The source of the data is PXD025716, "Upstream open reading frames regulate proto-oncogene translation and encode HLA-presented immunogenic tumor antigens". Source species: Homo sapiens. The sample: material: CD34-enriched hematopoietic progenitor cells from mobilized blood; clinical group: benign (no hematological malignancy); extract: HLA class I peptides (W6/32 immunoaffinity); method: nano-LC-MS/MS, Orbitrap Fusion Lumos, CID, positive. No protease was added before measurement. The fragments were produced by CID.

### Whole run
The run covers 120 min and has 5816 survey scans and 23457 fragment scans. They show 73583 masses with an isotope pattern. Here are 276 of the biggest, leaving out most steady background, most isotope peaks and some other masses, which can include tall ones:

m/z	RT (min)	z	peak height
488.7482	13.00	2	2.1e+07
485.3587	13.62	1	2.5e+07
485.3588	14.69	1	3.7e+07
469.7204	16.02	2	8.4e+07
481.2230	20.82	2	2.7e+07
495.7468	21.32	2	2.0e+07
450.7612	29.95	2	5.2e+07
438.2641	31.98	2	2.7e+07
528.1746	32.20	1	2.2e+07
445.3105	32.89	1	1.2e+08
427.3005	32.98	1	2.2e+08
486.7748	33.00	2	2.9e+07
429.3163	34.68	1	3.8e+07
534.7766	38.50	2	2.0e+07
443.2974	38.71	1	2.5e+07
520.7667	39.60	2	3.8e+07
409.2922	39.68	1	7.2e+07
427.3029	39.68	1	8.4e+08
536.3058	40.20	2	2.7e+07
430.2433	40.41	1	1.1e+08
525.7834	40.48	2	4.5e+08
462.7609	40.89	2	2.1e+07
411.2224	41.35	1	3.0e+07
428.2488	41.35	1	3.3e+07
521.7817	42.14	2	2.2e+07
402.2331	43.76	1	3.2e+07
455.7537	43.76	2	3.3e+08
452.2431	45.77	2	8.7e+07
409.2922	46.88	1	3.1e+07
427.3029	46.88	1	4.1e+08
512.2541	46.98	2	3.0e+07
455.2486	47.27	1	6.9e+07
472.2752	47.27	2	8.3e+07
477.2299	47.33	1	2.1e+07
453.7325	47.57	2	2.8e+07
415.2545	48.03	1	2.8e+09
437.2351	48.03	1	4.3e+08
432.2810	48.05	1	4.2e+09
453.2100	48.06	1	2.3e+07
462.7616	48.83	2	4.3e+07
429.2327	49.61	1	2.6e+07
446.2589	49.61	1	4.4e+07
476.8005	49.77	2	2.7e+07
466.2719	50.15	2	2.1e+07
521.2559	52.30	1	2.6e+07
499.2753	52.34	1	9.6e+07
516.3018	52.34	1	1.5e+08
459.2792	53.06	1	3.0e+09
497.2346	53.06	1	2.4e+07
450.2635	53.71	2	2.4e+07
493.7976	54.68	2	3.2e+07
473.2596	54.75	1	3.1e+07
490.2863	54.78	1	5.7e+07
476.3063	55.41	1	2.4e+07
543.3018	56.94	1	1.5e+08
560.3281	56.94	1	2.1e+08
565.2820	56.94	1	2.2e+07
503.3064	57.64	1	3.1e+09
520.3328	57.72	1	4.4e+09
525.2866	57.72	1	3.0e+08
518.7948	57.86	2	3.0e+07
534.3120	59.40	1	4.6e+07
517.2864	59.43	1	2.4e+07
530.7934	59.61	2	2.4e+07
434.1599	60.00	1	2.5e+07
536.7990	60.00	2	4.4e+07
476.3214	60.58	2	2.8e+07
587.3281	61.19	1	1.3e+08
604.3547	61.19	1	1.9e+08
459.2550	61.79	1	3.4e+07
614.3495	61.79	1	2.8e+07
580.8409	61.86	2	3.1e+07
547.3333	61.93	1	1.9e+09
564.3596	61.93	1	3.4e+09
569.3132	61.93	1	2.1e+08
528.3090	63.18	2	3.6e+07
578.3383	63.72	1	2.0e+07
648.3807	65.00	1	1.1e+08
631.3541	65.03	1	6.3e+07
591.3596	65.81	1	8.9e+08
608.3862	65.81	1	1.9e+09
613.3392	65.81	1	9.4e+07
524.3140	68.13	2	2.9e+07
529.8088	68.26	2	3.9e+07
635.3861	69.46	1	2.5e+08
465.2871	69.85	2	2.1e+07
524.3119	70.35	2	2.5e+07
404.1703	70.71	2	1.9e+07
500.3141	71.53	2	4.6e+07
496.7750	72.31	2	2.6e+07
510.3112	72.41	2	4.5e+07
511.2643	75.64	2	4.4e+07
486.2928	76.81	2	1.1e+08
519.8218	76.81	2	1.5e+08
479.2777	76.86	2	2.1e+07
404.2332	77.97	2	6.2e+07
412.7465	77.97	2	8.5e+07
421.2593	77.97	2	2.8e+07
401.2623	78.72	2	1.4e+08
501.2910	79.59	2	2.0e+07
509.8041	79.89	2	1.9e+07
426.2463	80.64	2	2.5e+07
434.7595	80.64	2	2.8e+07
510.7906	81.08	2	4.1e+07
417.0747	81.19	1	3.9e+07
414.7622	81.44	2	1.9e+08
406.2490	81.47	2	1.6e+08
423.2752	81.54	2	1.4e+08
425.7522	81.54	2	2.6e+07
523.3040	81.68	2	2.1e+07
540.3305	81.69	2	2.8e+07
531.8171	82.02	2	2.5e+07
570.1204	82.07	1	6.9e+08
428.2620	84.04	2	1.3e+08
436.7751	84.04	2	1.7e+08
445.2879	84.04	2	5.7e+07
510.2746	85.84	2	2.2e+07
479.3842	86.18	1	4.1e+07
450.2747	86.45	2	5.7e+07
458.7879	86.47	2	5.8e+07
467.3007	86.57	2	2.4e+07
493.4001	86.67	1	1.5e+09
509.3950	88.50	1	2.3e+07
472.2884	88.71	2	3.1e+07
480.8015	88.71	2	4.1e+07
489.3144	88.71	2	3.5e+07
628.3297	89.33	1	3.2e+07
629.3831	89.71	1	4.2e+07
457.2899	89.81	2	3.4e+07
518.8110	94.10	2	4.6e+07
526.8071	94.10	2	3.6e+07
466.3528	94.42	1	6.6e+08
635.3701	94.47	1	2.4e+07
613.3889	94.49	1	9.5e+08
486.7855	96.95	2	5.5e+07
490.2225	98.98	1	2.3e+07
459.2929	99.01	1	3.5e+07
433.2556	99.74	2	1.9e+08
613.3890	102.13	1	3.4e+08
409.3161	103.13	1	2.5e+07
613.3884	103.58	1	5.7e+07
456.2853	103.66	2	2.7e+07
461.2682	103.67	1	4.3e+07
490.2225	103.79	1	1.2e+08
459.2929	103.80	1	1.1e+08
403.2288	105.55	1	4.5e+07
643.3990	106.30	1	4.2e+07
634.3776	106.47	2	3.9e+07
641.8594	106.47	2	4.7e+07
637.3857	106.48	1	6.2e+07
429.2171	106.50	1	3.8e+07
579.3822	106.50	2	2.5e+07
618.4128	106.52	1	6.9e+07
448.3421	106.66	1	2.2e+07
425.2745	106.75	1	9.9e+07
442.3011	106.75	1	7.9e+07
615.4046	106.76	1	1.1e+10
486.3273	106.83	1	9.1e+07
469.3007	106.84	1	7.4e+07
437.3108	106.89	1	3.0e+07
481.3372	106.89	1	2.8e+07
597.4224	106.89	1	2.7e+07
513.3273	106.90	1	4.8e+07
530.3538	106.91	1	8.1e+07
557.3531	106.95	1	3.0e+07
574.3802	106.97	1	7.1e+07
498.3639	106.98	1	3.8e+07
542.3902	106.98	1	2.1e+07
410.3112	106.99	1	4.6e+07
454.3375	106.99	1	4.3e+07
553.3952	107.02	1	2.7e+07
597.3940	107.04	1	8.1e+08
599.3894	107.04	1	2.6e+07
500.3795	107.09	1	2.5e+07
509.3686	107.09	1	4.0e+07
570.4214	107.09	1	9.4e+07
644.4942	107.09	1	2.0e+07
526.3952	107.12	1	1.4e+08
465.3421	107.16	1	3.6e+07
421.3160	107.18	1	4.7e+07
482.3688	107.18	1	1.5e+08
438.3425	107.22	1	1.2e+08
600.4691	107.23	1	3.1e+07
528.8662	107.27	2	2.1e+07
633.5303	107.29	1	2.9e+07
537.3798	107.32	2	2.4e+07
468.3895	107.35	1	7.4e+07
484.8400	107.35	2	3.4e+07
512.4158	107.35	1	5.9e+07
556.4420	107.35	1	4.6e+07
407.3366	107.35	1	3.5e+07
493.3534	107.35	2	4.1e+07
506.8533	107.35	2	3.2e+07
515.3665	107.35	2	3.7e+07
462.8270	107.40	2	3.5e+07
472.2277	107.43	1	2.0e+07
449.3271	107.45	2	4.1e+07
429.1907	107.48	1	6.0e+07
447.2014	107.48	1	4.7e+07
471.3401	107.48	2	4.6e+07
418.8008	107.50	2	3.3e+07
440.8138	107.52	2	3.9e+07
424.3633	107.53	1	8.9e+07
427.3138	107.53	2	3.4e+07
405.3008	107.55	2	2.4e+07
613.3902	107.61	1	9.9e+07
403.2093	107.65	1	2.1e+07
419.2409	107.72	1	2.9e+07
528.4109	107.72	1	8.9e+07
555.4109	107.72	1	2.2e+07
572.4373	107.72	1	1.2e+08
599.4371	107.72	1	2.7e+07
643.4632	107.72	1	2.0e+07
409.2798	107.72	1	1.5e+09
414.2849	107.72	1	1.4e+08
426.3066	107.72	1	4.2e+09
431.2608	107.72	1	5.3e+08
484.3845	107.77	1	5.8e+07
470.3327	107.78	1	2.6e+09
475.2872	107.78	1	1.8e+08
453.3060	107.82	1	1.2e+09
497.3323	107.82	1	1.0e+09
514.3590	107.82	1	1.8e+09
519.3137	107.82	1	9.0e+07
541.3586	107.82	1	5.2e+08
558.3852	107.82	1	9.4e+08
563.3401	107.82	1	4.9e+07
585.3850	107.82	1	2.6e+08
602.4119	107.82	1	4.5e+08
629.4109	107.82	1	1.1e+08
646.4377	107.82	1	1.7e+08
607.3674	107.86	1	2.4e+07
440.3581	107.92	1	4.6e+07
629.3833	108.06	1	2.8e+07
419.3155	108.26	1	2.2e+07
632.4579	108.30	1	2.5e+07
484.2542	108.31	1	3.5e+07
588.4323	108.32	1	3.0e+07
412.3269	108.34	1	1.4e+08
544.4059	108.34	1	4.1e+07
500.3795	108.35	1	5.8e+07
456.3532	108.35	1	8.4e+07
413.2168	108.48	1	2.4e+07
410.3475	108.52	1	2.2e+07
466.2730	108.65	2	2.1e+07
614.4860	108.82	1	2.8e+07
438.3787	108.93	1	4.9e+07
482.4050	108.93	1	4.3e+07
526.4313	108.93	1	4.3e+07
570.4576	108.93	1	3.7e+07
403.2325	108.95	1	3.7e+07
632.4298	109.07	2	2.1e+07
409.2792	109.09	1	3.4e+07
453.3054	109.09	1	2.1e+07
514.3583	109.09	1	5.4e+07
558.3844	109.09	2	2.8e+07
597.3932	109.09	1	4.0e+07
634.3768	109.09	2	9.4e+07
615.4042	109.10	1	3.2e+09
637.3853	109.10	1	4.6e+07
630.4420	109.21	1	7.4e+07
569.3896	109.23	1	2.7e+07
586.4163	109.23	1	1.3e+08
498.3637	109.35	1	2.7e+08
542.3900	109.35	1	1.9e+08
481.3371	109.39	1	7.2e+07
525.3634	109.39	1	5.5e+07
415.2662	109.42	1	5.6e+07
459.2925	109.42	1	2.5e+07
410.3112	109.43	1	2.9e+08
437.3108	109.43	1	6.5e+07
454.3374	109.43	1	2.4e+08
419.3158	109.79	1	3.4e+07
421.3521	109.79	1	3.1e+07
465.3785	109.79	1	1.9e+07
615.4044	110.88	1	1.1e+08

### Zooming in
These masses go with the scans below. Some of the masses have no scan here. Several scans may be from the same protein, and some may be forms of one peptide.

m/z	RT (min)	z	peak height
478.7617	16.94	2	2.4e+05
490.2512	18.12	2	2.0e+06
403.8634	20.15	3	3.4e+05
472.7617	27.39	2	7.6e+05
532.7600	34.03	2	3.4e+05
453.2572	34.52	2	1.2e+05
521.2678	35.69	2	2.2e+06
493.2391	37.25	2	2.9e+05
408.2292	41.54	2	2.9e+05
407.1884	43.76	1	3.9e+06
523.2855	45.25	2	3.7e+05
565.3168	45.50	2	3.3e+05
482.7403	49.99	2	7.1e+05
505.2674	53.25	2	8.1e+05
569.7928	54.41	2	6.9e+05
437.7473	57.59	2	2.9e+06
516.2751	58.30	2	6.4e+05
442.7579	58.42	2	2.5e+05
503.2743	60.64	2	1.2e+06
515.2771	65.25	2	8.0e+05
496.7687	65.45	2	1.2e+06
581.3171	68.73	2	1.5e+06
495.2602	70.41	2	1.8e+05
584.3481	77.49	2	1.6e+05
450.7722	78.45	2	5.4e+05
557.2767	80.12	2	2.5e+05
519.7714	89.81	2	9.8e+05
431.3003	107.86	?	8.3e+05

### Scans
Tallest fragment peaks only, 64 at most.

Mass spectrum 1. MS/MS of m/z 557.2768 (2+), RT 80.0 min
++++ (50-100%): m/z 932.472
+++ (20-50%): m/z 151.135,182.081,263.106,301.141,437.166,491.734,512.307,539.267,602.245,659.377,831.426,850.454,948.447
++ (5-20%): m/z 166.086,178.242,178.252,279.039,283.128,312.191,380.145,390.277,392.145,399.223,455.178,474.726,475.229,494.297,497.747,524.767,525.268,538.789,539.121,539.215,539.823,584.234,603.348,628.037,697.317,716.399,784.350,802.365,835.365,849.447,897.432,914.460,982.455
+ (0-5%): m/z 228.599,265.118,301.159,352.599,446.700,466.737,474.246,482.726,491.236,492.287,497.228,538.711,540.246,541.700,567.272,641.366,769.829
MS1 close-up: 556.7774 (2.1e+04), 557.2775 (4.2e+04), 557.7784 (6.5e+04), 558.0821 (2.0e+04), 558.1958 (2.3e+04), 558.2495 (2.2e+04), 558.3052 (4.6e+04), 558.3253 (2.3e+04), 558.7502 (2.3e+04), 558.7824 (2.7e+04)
Assignment: TPLSLFGDTY
Estimated confidence: 98%
Alternatives: nothing close
Protein: 3-hydroxyanthranilate 3,4-dioxygenase (HAAO, P46952)
Fragment matches:
- y1, 182.081
- y2-H2O, 265.118
- y2, 283.128
- b3, 312.191
- y3-H2O, 380.145
- b4, 399.223
- y4-H2O, 437.166
- y4, 455.178
- b5-H2O, 494.297
- b5, 512.307
- y5-H2O, 584.234
- y5, 602.245
- b6-H2O, 641.366
- b6, 659.377
- y6-H2O, 697.317
- b7, 716.399
- y7-H2O, 784.350
- y7, 802.365
- b8, 831.426
- y8-H2O, 897.432
- b9-H2O, 914.460
- b9, 932.472

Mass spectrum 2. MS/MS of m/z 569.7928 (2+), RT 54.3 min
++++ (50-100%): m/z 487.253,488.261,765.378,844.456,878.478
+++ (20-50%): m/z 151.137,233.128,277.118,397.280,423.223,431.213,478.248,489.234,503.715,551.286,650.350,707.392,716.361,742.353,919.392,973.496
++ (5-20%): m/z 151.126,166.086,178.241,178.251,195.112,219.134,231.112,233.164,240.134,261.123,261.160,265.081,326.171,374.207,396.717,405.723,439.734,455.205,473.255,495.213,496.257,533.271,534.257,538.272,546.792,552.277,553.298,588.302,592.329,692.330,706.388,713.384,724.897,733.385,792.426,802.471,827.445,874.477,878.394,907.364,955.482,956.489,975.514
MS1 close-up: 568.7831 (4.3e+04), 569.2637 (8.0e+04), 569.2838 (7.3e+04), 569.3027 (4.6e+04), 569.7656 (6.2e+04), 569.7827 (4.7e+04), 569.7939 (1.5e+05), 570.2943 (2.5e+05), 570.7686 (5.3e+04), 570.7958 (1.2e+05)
Assignment: YPLDVQKEF
Estimated confidence: 99%
Alternatives: nothing close
Protein: Probable RNA polymerase II nuclear localization protein SLC7A6OS (SLC7A6OS, Q96CW6)
Fragment matches:
- y1, 166.086
- a2, 233.128
- b2, 261.123
- y2-H2O, 277.118
- internal-PLD, 326.171
- b3, 374.207
- y3, 423.223
- y7^2, 439.734
- b8-H2O^2, 478.248
- b8^2, 487.253
- y8^2, 488.261
- b4, 489.234
- y4-H2O, 533.271
- y4-NH3, 534.257
- y4, 551.286
- internal-PLDVQ, 553.298
- b5, 588.302
- y5, 650.350
- b6, 716.361
- y6, 765.378
- b7, 844.456
- b8-H2O, 955.482
- b8, 973.496
- y8, 975.514

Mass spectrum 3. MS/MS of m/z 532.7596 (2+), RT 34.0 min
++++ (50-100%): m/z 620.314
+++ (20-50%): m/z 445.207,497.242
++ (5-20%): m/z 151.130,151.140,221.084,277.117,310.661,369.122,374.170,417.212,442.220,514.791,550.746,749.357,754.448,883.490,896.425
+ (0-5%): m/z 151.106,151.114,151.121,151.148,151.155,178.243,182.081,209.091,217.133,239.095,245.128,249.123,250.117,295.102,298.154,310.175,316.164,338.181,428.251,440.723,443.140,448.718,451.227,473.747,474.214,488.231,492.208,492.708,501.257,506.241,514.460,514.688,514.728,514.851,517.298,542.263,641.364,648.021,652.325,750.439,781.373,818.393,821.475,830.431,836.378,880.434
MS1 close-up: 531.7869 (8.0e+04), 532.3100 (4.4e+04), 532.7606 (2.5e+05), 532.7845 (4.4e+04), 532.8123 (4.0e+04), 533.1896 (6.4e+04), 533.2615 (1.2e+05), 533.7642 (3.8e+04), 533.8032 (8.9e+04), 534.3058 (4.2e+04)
Assignment: APFEPGQRY
Estimated confidence: 99%
Alternatives: nothing close
Protein: GEM-interacting protein (GMIP, Q9P107)
Fragment matches:
- y1, 182.081
- internal-PF-CO, 217.133
- internal-PF, 245.128
- internal-FE-CO, 249.123
- internal-FE, 277.117
- b3-H2O, 298.154
- y5^2, 310.661
- b3, 316.164
- y2, 338.181
- internal-PFE, 374.170
- a4, 417.212
- b8^2, 442.220
- b4, 445.207
- y7^2, 448.718
- y8^2, 497.242
- b5, 542.263
- y5, 620.314
- y6, 749.357
- y7, 896.425

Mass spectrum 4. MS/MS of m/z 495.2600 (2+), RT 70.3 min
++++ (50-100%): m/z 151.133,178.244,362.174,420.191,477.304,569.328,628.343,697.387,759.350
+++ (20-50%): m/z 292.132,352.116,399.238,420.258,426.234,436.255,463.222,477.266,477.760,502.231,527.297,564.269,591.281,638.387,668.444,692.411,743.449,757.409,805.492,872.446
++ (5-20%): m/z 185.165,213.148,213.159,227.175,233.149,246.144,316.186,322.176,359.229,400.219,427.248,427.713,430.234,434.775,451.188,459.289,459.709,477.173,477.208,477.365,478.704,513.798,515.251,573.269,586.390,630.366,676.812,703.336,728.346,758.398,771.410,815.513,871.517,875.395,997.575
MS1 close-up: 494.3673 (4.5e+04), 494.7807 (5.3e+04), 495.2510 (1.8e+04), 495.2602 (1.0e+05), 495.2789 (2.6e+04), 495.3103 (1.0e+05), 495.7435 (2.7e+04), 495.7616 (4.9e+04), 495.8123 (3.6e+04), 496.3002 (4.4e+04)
Assignment: VLWAGTPM(+15.99)V
Estimated confidence: 99%
Alternatives: nothing close
Protein: UDP-N-acetylglucosamine--peptide N-acetylglucosaminyltransferase 110 kDa subunit (OGT, O15294)
Fragment matches:
- a2, 185.165
- b2, 213.159
- y3, 362.174
- b3, 399.238
- y4, 463.222
- y5-H2O, 502.231
- b5, 527.297
- y6-H2O, 573.269
- y6, 591.281
- b6, 628.343
- y7-H2O, 759.350
Likely co-fragmented peptide: ALITRIFGV/2 at m/z 495.31, with y3 322.176, b6 668.444, y6 692.411, y7 805.492, b7 815.513

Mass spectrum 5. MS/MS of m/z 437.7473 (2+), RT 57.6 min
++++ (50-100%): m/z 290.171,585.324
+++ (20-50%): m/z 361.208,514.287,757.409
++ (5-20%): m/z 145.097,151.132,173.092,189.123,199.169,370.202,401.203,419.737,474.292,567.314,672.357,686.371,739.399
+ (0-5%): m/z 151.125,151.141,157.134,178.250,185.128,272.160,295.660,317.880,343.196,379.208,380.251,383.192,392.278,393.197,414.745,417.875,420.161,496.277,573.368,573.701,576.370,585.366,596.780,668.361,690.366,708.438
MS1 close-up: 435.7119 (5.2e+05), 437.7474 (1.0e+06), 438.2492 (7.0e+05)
Assignment: ALSELATAV
Estimated confidence: 99%
Alternatives: nothing close
Protein: Protein C1orf43 (C1orf43, Q9BWL3)
Fragment matches:
- internal-AT-CO, 145.097
- a2, 157.134
- internal-AT, 173.092
- b2, 185.128
- y2, 189.123
- b3, 272.160
- y3, 290.171
- y4-H2O, 343.196
- y4, 361.208
- b4-H2O, 383.192
- b4, 401.203
- y5, 474.292
- b5-H2O, 496.277
- b5, 514.287
- b6-H2O, 567.314
- b6, 585.324
- b7-H2O, 668.361
- y7-H2O, 672.357
- b7, 686.371
- y7, 690.366
- b8-H2O, 739.399
- b8, 757.409

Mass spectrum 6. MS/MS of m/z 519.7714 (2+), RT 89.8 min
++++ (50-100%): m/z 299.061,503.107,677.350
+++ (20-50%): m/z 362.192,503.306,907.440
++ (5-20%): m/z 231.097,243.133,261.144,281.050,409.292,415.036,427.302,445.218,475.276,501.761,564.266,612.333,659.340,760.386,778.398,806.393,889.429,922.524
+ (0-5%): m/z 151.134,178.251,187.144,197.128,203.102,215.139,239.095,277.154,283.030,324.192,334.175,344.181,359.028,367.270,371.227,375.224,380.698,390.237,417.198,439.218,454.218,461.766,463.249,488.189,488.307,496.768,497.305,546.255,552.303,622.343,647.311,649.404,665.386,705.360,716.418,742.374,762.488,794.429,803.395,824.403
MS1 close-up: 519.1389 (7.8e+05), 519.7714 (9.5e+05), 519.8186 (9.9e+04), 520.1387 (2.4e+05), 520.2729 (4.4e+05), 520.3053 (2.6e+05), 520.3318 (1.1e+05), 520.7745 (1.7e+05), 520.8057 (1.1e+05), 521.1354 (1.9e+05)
Assignment: TLSDFLTEI
Estimated confidence: 99%
Alternatives: nothing close
Protein: Zinc finger BED domain-containing protein 5 (ZBED5, Q49AG3)
Fragment matches:
- a2, 187.144
- b2-H2O, 197.128
- b2, 215.139
- y2-H2O, 243.133
- y2, 261.144
- y3-H2O, 344.181
- y3, 362.192
- b4, 417.198
- y4, 475.276
- b5-H2O, 546.255
- b5, 564.266
- y5, 622.343
- b6-H2O, 659.340
- b6, 677.350
- b7-H2O, 760.386
- b7, 778.398
- y7-H2O, 806.393
- y7, 824.403
- b8-H2O, 889.429
- b8, 907.440

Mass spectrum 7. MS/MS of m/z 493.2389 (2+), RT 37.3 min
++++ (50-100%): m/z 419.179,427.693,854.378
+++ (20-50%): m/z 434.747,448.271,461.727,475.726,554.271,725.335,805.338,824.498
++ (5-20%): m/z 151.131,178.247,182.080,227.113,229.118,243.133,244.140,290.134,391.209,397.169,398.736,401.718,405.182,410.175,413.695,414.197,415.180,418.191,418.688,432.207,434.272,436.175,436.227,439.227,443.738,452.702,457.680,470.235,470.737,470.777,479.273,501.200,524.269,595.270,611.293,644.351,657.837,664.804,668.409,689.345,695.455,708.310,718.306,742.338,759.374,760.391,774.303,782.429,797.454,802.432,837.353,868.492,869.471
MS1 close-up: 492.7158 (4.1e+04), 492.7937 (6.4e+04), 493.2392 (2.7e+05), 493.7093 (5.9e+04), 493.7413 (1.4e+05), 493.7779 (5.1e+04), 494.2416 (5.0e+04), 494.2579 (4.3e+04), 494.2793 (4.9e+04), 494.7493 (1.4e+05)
Assignment: SRFYGNEL
Estimated confidence: 99%
Alternatives: nothing close
Protein: DNA polymerase kappa (POLK, Q9UBT6)
Fragment matches:
- b2-NH3, 227.113
- y2-H2O, 243.133
- b2, 244.140
- b3, 391.209
- y4-H2O, 414.197
- y4-NH3, 415.180
- b7-H2O^2, 418.688
- b7-NH3^2, 419.179
- b7^2, 427.693
- y4, 432.207
- b4, 554.271
- y5, 595.270
- b5, 611.293
- b6-NH3, 708.310
- b6, 725.335
- y6, 742.338
- b7-NH3, 837.353
- b7, 854.378

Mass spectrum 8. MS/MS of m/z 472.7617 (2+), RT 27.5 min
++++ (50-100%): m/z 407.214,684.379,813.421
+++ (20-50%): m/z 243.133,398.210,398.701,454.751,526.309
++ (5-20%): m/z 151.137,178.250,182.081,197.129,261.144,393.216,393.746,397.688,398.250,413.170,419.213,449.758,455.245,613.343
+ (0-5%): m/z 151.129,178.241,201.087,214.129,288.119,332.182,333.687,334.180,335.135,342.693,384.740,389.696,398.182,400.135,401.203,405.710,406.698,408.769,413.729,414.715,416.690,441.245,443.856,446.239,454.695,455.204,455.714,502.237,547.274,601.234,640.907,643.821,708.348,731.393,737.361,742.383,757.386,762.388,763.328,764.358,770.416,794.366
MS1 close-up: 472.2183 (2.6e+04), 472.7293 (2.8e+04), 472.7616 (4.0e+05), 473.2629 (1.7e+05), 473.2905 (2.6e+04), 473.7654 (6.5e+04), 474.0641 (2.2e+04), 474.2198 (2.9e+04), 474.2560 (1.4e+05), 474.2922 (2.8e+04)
Assignment: GRIAQSAEL
Estimated confidence: 99%
Alternatives: nothing close
Protein: Microtubule-actin cross-linking factor 1, isoforms 1/2/3/4/5 (MACF1, Q9UPN3)
Fragment matches:
- internal-AE, 201.087
- b2, 214.129
- y2-H2O, 243.133
- y2, 261.144
- internal-SAE, 288.119
- y3, 332.182
- b7-H2O^2, 333.687
- b7-NH3^2, 334.180
- b7^2, 342.693
- b8-H2O^2, 398.210
- b4, 398.250
- b8-NH3^2, 398.701
- y4-H2O, 401.203
- b8^2, 407.214
- y4, 419.213
- b5, 526.309
- y5, 547.274
- b6, 613.343
- b7, 684.379
- y7, 731.393
- b8, 813.421

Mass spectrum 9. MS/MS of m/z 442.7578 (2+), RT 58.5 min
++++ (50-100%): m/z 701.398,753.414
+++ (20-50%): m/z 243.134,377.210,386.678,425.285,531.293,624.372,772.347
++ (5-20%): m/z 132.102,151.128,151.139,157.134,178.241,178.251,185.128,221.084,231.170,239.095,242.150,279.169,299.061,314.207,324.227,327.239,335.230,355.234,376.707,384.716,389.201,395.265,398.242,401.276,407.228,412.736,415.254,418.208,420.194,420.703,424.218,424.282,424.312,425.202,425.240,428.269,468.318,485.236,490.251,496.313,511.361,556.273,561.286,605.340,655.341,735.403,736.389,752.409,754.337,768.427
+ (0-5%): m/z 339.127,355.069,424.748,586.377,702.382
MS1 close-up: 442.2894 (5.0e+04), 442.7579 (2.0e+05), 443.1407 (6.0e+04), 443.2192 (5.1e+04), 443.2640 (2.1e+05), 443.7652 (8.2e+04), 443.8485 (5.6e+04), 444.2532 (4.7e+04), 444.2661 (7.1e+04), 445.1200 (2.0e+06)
Assignment: LPIATQEL
Estimated confidence: 99%
Alternatives: nothing close
Protein: Extended synaptotagmin-2 (ESYT2, A0FGR8)
Fragment matches:
- y1, 132.102
- y2-H2O, 243.134
- b3, 324.227
- y3, 389.201
- b4, 395.265
- a5, 468.318
- y4, 490.251
- b5, 496.313
- y5, 561.286
- b6, 624.372
- b7-H2O, 735.403
- b7-NH3, 736.389
- b7, 753.414

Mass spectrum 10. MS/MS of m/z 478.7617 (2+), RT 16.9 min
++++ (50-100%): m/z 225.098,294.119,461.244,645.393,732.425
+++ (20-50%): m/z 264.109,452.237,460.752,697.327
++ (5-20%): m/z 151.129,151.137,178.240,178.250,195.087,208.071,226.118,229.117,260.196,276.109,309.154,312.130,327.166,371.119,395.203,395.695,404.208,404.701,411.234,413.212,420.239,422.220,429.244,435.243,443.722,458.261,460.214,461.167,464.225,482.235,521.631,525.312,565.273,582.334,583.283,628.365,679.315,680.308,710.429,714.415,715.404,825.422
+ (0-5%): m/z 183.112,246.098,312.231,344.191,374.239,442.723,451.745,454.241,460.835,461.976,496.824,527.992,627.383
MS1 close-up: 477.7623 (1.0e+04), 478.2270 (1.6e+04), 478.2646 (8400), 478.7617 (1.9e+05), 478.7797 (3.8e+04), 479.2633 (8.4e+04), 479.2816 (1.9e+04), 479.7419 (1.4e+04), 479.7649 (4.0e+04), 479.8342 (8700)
Assignment: SHSGITNKL
Estimated confidence: 99%
Alternatives: nothing close
Protein: Sperm-associated antigen 5 (SPAG5, Q96R06)
Fragment matches:
- b2, 225.098
- y2, 260.196
- b3-H2O, 294.119
- b3, 312.130
- internal-TNK, 344.191
- y3, 374.239
- internal-HSGI, 395.203
- b8-H2O^2, 404.208
- b8-NH3^2, 404.701
- b8^2, 413.212
- y8^2, 435.243
- a5, 454.241
- y4-NH3, 458.261
- b5-H2O, 464.225
- b5, 482.235
- b6-H2O, 565.273
- b6, 583.283
- y6-H2O, 627.383
- y6-NH3, 628.365
- y6, 645.393
- b7-H2O, 679.315
- b7, 697.327
- y7-H2O, 714.415
- y7-NH3, 715.404
- y7, 732.425
- b8, 825.422

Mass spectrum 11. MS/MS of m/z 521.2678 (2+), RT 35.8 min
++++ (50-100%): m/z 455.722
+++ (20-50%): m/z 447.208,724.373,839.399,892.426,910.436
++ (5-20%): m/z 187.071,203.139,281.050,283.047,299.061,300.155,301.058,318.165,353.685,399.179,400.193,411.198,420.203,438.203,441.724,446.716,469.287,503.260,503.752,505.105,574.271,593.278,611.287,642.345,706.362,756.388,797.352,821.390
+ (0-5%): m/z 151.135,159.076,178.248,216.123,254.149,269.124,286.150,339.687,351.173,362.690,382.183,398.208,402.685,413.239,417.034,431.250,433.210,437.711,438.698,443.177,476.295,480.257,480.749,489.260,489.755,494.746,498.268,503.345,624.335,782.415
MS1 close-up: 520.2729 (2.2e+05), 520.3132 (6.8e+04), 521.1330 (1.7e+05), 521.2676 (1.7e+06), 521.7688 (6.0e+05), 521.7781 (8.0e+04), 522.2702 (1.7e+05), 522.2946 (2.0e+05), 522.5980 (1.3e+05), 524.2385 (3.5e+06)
Assignment: ERNPNIDAL
Estimated confidence: 99%
Alternatives: nothing close
Protein: Microtubule-actin cross-linking factor 1, isoforms 1/2/3/4/5 (MACF1, Q9UPN3)
Fragment matches:
- internal-DA-CO, 159.076
- internal-DA, 187.071
- y2, 203.139
- b2-NH3, 269.124
- b2, 286.150
- y3-H2O, 300.155
- y3, 318.165
- b6-H2O^2, 353.685
- b6^2, 362.690
- b3-H2O, 382.183
- b3, 400.193
- b7-H2O^2, 411.198
- y4-H2O, 413.239
- b7^2, 420.203
- y4, 431.250
- b8-H2O^2, 446.716
- b8-NH3^2, 447.208
- b8^2, 455.722
- b5-H2O, 593.278
- b5, 611.287
- y6-H2O, 624.335
- y6, 642.345
- b6-H2O, 706.362
- b6, 724.373
- y7, 756.388
- b7-H2O, 821.390
- b7, 839.399
- b8-H2O, 892.426
- b8, 910.436

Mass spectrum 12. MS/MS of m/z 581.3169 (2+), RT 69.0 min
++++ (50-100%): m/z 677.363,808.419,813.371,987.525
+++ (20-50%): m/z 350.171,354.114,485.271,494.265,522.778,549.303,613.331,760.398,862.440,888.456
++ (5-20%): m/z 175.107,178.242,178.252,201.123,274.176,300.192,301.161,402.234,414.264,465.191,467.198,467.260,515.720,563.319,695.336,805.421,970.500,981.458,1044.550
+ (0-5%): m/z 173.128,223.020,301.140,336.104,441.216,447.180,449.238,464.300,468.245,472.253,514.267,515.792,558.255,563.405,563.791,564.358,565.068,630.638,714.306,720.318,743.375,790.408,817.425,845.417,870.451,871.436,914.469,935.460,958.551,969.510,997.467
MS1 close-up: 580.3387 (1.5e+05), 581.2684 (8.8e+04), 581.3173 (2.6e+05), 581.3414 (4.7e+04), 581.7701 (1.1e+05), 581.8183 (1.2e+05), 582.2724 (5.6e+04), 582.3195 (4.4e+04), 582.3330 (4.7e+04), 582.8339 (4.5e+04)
Assignment: SLVGQQFGAVGV
Estimated confidence: 99%
Alternatives: nothing close
Protein: Protein LSM14 homolog A (LSM14A, Q8ND56)
Fragment matches:
- a2, 173.128
- y2, 175.107
- b2, 201.123
- y3, 274.176
- b3, 300.192
- y5, 402.234
- b5-H2O, 467.260
- b5-NH3, 468.245
- b5, 485.271
- y6, 549.303
- b6, 613.331
- y7, 677.363
- b7-NH3, 743.375
- b7, 760.398
- y8, 805.421
- b8, 817.425
- y9-NH3, 845.417
- y9, 862.440
- b9-H2O, 870.451
- b9-NH3, 871.436
- b9, 888.456
- b10-H2O, 969.510
- b10-NH3, 970.500
- b10, 987.525
- b11, 1044.550

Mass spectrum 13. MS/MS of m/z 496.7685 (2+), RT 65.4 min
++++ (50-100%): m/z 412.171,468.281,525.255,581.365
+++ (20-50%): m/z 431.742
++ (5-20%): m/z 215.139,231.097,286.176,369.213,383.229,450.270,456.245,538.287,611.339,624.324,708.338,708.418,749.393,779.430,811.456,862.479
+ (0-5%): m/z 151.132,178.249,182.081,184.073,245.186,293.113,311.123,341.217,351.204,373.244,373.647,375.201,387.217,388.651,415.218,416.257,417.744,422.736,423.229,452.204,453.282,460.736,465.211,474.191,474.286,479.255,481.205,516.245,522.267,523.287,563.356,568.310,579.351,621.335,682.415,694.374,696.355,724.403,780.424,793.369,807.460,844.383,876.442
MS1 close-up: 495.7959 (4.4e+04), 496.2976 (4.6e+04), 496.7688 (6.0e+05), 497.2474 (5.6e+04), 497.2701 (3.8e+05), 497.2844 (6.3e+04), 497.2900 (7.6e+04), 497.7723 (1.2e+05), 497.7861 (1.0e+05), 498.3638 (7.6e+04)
Assignment: GPTLVITEY
Estimated confidence: 99%
Alternatives: nothing close
Protein: Mast/stem cell growth factor receptor Kit (KIT, P10721)
Fragment matches:
- y1, 182.081
- internal-TL, 215.139
- internal-TE, 231.097
- y2-H2O, 293.113
- y2, 311.123
- a4, 341.217
- b4-H2O, 351.204
- b4, 369.213
- y3, 412.171
- b5-H2O, 450.270
- b5, 468.281
- y4, 525.255
- b6-H2O, 563.356
- b6, 581.365
- y5, 624.324
- b7, 682.415
- b8, 811.456
Likely co-fragmented peptide: GHLDVVQLL/2 at m/z 497.29, with y2 245.186, y3 373.244, b5 522.267, b6 621.335, b7 749.393, b8 862.479

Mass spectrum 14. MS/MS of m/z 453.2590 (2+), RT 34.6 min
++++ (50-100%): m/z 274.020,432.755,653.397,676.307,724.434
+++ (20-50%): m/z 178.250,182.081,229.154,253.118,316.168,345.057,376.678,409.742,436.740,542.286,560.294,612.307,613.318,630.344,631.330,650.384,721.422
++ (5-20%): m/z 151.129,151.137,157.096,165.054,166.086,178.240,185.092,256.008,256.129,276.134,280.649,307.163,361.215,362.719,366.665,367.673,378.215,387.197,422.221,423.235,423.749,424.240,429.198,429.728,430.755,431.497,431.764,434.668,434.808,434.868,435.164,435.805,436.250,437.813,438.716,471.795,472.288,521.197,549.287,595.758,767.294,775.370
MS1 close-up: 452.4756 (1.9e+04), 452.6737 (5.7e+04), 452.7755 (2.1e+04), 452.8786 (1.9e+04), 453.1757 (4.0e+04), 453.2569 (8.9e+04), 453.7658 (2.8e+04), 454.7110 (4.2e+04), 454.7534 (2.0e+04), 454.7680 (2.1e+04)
Assignment: SPAGKLVAY
Estimated confidence: 99%
Alternatives: nothing close
Protein: MAX gene-associated protein (MGA, Q8IWI9)
Fragment matches:
- a2, 157.096
- y1, 182.081
- b2, 185.092
- y2, 253.118
- b3, 256.129
- y7^2, 361.215
- b8^2, 362.719
- y8^2, 409.742
- b5-H2O, 423.235
- y6, 650.384
- b7, 653.397
- y7, 721.422
- b8, 724.434

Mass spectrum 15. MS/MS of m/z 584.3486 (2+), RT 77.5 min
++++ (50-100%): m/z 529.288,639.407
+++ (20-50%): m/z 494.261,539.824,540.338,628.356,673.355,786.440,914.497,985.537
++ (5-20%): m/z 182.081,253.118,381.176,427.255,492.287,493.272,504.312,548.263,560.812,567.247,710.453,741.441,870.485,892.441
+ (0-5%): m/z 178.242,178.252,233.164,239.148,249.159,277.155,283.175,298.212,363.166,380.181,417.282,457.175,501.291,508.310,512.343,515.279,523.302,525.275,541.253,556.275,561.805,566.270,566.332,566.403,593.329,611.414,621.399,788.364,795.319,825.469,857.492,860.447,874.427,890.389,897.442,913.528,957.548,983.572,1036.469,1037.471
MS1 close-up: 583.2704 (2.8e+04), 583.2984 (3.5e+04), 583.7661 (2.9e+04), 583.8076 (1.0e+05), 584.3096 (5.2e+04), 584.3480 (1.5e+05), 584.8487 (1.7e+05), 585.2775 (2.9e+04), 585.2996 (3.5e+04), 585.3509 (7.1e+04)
Assignment: ALLELVPWRA
Estimated confidence: 99%
Alternatives: nothing close
Protein: Microtubule-actin cross-linking factor 1, isoforms 1/2/3/4/5 (MACF1, Q9UPN3) (or a close relative)
Fragment matches:
- b3, 298.212
- b4, 427.255
- y8^2, 492.287
- a5, 512.343
- y4, 529.288
- b9^2, 539.824
- b5, 540.338
- a6, 611.414
- b6-H2O, 621.399
- y5, 628.356
- b6, 639.407
- y6, 741.441
- y7, 870.485
- y8, 983.572
Likely co-fragmented peptide: FPESLVIQAY/2 at m/z 583.81, with y1 182.081, y2 253.118, y3 381.176, y4 494.261, y5 593.329, b6 673.355, b7 786.440, b8 914.497, b9 985.537

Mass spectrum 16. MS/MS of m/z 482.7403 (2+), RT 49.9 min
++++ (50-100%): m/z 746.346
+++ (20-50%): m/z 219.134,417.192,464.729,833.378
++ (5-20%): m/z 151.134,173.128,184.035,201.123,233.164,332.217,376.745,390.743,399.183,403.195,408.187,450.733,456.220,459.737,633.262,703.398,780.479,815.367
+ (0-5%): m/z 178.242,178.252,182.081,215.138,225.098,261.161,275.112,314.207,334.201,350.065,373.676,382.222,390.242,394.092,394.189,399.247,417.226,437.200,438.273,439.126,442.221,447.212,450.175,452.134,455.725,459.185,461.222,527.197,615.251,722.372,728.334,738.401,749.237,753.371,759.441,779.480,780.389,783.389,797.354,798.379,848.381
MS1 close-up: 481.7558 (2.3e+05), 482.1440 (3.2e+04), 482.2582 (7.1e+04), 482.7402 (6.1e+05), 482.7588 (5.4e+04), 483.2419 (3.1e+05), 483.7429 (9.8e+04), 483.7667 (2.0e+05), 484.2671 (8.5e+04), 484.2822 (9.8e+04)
Assignment: SHSSSFLSL
Estimated confidence: 99%
Alternatives: nothing close
Protein: Nonsense-mediated mRNA decay factor SMG7 (SMG7, Q92540)
Fragment matches:
- y2-H2O, 201.123
- y2, 219.134
- b2, 225.098
- internal-FL-CO, 233.164
- internal-FL, 261.161
- y3-H2O, 314.207
- y3, 332.217
- b7^2, 373.676
- b8-H2O^2, 408.187
- b8^2, 417.192
- b6-H2O, 615.251
- b6, 633.262
- y7-H2O, 722.372
- b7-H2O, 728.334
- b7, 746.346
- b8-H2O, 815.367
- b8, 833.378

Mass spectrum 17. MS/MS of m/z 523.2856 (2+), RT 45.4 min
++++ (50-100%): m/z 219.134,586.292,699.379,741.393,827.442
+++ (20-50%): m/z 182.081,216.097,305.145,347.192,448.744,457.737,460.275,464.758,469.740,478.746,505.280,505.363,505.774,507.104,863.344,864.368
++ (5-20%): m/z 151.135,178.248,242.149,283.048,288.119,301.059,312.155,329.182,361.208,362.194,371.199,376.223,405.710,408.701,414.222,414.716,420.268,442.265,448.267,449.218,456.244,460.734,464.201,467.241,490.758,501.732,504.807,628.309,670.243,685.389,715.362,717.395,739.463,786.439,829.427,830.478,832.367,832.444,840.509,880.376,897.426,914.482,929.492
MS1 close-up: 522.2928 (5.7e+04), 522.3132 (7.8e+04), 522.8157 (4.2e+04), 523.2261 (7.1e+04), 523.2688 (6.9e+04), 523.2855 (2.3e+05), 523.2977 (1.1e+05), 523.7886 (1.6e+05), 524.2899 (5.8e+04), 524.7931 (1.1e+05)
Assignment: DRTNVIQSL
Estimated confidence: 95%
Alternatives: nothing close
Protein: Phosphatidylinositol-3-phosphatase SAC1 (SACM1L, Q9NTJ5)
Fragment matches:
- y2, 219.134
- y3-H2O, 329.182
- y3, 347.192
- b7-NH3^2, 405.710
- b7^2, 414.222
- y4-H2O, 442.265
- b8^2, 457.737
- y4, 460.275
- b5, 586.292
- b6, 699.379
- b7, 827.442

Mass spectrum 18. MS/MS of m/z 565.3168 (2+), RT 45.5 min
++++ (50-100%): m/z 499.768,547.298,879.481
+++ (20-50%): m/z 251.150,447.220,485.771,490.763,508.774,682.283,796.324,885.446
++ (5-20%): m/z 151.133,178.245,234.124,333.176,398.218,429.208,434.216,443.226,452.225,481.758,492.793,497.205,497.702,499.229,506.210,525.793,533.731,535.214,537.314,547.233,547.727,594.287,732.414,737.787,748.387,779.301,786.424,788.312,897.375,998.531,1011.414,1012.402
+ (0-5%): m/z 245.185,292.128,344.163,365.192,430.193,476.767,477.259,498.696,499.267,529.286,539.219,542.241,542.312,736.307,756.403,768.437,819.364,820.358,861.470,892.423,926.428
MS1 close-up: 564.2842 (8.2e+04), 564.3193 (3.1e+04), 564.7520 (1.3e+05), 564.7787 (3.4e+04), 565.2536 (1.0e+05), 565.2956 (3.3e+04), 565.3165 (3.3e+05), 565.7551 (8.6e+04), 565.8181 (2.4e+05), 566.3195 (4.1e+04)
Assignment: IHFKETEIL
Estimated confidence: 99%
Alternatives: nothing close
Protein: Microtubule-actin cross-linking factor 1, isoforms 1/2/3/4/5 (MACF1, Q9UPN3)
Fragment matches:
- y2, 245.185
- b2, 251.150
- b3, 398.218
- b7^2, 443.226
- b8-H2O^2, 490.763
- b8^2, 499.768
- y8^2, 508.774
- y6, 732.414
- b6, 756.403
- y7-H2O, 861.470
- y7, 879.481
- b7, 885.446
- b8, 998.531
Likely co-fragmented peptide: YQNEFNTNV/2 at m/z 564.75, with b2 292.128, y3 333.176, y4 447.220, b4 535.214, y5 594.287, b5 682.283, b6 796.324, b7 897.375, b8 1011.414

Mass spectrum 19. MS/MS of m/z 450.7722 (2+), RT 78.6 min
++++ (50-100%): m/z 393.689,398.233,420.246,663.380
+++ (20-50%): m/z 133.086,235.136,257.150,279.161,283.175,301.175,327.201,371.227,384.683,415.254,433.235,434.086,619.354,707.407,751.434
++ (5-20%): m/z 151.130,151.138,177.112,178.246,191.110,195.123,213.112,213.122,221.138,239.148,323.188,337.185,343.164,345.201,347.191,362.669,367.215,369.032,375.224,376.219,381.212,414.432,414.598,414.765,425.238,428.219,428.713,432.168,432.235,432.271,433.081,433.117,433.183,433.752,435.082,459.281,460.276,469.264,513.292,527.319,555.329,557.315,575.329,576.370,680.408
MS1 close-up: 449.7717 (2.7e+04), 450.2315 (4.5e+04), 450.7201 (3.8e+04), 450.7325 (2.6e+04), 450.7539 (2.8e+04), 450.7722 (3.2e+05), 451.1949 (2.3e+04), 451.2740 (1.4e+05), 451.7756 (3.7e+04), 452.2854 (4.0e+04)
Assignment: not identified

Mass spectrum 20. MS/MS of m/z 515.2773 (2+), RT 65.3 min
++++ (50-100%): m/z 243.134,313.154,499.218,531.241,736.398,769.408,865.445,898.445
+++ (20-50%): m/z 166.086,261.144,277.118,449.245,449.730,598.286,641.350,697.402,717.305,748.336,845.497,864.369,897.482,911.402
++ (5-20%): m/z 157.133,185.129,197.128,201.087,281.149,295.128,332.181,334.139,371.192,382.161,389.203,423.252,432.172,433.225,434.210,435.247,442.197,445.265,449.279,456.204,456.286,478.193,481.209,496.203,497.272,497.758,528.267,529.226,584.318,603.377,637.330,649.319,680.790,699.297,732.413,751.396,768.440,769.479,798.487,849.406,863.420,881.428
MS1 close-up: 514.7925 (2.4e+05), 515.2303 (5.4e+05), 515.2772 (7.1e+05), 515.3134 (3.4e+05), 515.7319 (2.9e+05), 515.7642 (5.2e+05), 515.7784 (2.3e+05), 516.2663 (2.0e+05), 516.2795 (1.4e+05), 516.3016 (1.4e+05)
Assignment: LPTDTLQEL
Estimated confidence: 75%
Alternatives: EVLGEIQEI (15%); IILEDGQEL (10%)
The fragments do not clearly separate these candidates.
Protein: Guanylate-binding protein 4 (GBP4, Q96PP9) (or a close relative), if the peptide is right
Fragment matches for the first candidate:
- y2-H2O, 243.134
- y2, 261.144
- y3-H2O, 371.192
- y3, 389.203
- b5, 528.267
- b6, 641.350
- b7-H2O, 751.396
- b7, 769.408
- b8-NH3, 881.428
- b8, 898.445

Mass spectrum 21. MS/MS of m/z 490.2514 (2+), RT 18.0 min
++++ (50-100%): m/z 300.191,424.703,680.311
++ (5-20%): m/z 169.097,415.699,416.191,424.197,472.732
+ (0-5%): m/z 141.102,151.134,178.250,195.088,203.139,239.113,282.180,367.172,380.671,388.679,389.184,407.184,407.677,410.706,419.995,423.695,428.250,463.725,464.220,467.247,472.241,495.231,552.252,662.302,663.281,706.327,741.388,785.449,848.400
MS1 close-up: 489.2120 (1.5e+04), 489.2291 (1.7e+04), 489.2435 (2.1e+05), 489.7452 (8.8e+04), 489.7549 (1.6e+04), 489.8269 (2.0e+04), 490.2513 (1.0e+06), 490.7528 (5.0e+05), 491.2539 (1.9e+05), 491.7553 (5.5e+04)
Assignment: THQQGQPAL
Estimated confidence: 99%
Alternatives: nothing close
Protein: Transforming acidic coiled-coil-containing protein 3 (TACC3, Q9Y6A5)
Fragment matches:
- internal-PA-CO, 141.102
- internal-PA, 169.097
- y2, 203.139
- b2, 239.113
- y3-H2O, 282.180
- y3, 300.191
- b3, 367.172
- b7-NH3^2, 380.671
- b7^2, 389.184
- b8-H2O^2, 415.699
- b8-NH3^2, 416.191
- b8^2, 424.703
- y4, 428.250
- b4, 495.231
- b5, 552.252
- b6-H2O, 662.302
- b6-NH3, 663.281
- b6, 680.311
- y7, 741.388
- b8, 848.400

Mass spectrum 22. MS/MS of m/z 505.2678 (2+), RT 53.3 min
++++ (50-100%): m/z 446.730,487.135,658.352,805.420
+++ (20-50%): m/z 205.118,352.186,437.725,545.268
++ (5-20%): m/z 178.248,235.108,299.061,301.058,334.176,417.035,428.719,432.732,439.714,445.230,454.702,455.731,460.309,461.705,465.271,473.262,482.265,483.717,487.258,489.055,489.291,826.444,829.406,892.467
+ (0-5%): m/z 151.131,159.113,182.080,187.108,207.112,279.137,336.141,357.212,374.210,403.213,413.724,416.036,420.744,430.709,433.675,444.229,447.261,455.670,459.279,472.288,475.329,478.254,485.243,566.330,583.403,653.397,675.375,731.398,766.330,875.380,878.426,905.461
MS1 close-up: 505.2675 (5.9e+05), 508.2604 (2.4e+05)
Assignment: SRDSVLFSV
Estimated confidence: 95%
Alternatives: nothing close
Protein: Microtubule-actin cross-linking factor 1, isoforms 1/2/3/4/5 (MACF1, Q9UPN3)
Fragment matches:
- y2-H2O, 187.108
- y2, 205.118
- internal-FS-CO, 207.112
- internal-FS, 235.108
- y3-H2O, 334.176
- y3, 352.186
- b7^2, 403.213
- b8-H2O^2, 437.725
- b8^2, 446.730
- y4-H2O, 447.261
- y4, 465.271
- b5, 545.268
- b6, 658.352
- b7, 805.420

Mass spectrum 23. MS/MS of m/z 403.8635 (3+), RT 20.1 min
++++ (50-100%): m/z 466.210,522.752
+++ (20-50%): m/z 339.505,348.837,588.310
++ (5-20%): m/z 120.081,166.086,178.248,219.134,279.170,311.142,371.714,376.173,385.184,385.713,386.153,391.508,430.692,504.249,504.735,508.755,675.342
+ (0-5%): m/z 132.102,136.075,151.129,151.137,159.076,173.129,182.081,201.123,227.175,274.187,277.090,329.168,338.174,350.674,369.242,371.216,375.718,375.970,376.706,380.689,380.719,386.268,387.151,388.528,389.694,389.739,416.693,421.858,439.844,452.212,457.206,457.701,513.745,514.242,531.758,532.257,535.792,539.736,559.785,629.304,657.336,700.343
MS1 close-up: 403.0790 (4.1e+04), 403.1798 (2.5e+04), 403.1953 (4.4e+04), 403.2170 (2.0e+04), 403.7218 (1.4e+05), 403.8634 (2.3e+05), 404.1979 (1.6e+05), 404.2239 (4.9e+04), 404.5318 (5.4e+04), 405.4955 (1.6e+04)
Assignment: HRDGQEHALF
Estimated confidence: 80%
Alternatives: something else (20%)
Protein: Disintegrin and metalloproteinase domain-containing protein 28 (ADAM28, Q9UKQ2), if the peptide is right
Fragment matches:
- imm. F, 120.081
- y1, 166.086
- y2, 279.170
- b7^2, 430.692
- b8-H2O^2, 457.206
- b8-NH3^2, 457.701
- b9-H2O^2, 513.745
- b9-NH3^2, 514.242
- b9^2, 522.752

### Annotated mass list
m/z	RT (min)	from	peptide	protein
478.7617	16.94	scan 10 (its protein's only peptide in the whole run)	SHSGITNKL	SPAG5 (rests on one peptide)
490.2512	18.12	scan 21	THQQGQPAL	TACC3
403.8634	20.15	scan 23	HRDGQEHALF (uncertain)	ADAM28, if the peptide is right
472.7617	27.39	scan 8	GRIAQSAEL	MACF1
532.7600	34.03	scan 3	APFEPGQRY	GMIP
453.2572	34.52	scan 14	SPAGKLVAY	MGA
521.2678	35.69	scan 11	ERNPNIDAL	MACF1
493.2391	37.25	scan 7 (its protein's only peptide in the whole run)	SRFYGNEL	POLK (rests on one peptide)
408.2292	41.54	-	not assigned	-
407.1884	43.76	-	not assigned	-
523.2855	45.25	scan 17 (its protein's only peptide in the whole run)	DRTNVIQSL	SACM1L (rests on one peptide)
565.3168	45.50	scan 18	IHFKETEIL	MACF1
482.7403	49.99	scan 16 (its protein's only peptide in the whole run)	SHSSSFLSL	SMG7 (rests on one peptide)
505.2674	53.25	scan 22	SRDSVLFSV	MACF1
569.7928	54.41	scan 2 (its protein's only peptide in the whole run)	YPLDVQKEF	SLC7A6OS (rests on one peptide)
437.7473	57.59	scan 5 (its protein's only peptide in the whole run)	ALSELATAV	C1orf43 (rests on one peptide)
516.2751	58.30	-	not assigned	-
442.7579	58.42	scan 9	LPIATQEL	ESYT2
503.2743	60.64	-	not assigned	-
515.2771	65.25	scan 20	LPTDTLQEL (uncertain)	GBP4 (or a close relative), if the peptide is right
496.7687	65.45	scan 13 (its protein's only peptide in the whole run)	GPTLVITEY	KIT (rests on one peptide)
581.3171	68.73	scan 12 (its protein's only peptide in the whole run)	SLVGQQFGAVGV	LSM14A (rests on one peptide)
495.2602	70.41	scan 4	VLWAGTPM(+15.99)V	OGT
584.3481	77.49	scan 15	ALLELVPWRA	MACF1 (or a close relative)
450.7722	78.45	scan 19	not assigned	-
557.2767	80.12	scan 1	TPLSLFGDTY	HAAO
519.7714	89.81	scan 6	TLSDFLTEI	ZBED5
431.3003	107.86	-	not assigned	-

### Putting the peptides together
- Scans 8, 11, 15, 18 and 22: 5 peptides of Microtubule-actin cross-linking factor 1, isoforms 1/2/3/4/5 (MACF1, Q9UPN3). These scans cover residues 357-365, 1004-1012, 2092-2100, 5409-5417 and 5628-5637 of its 7388 residues. 1 of the peptides could also come from a close relative.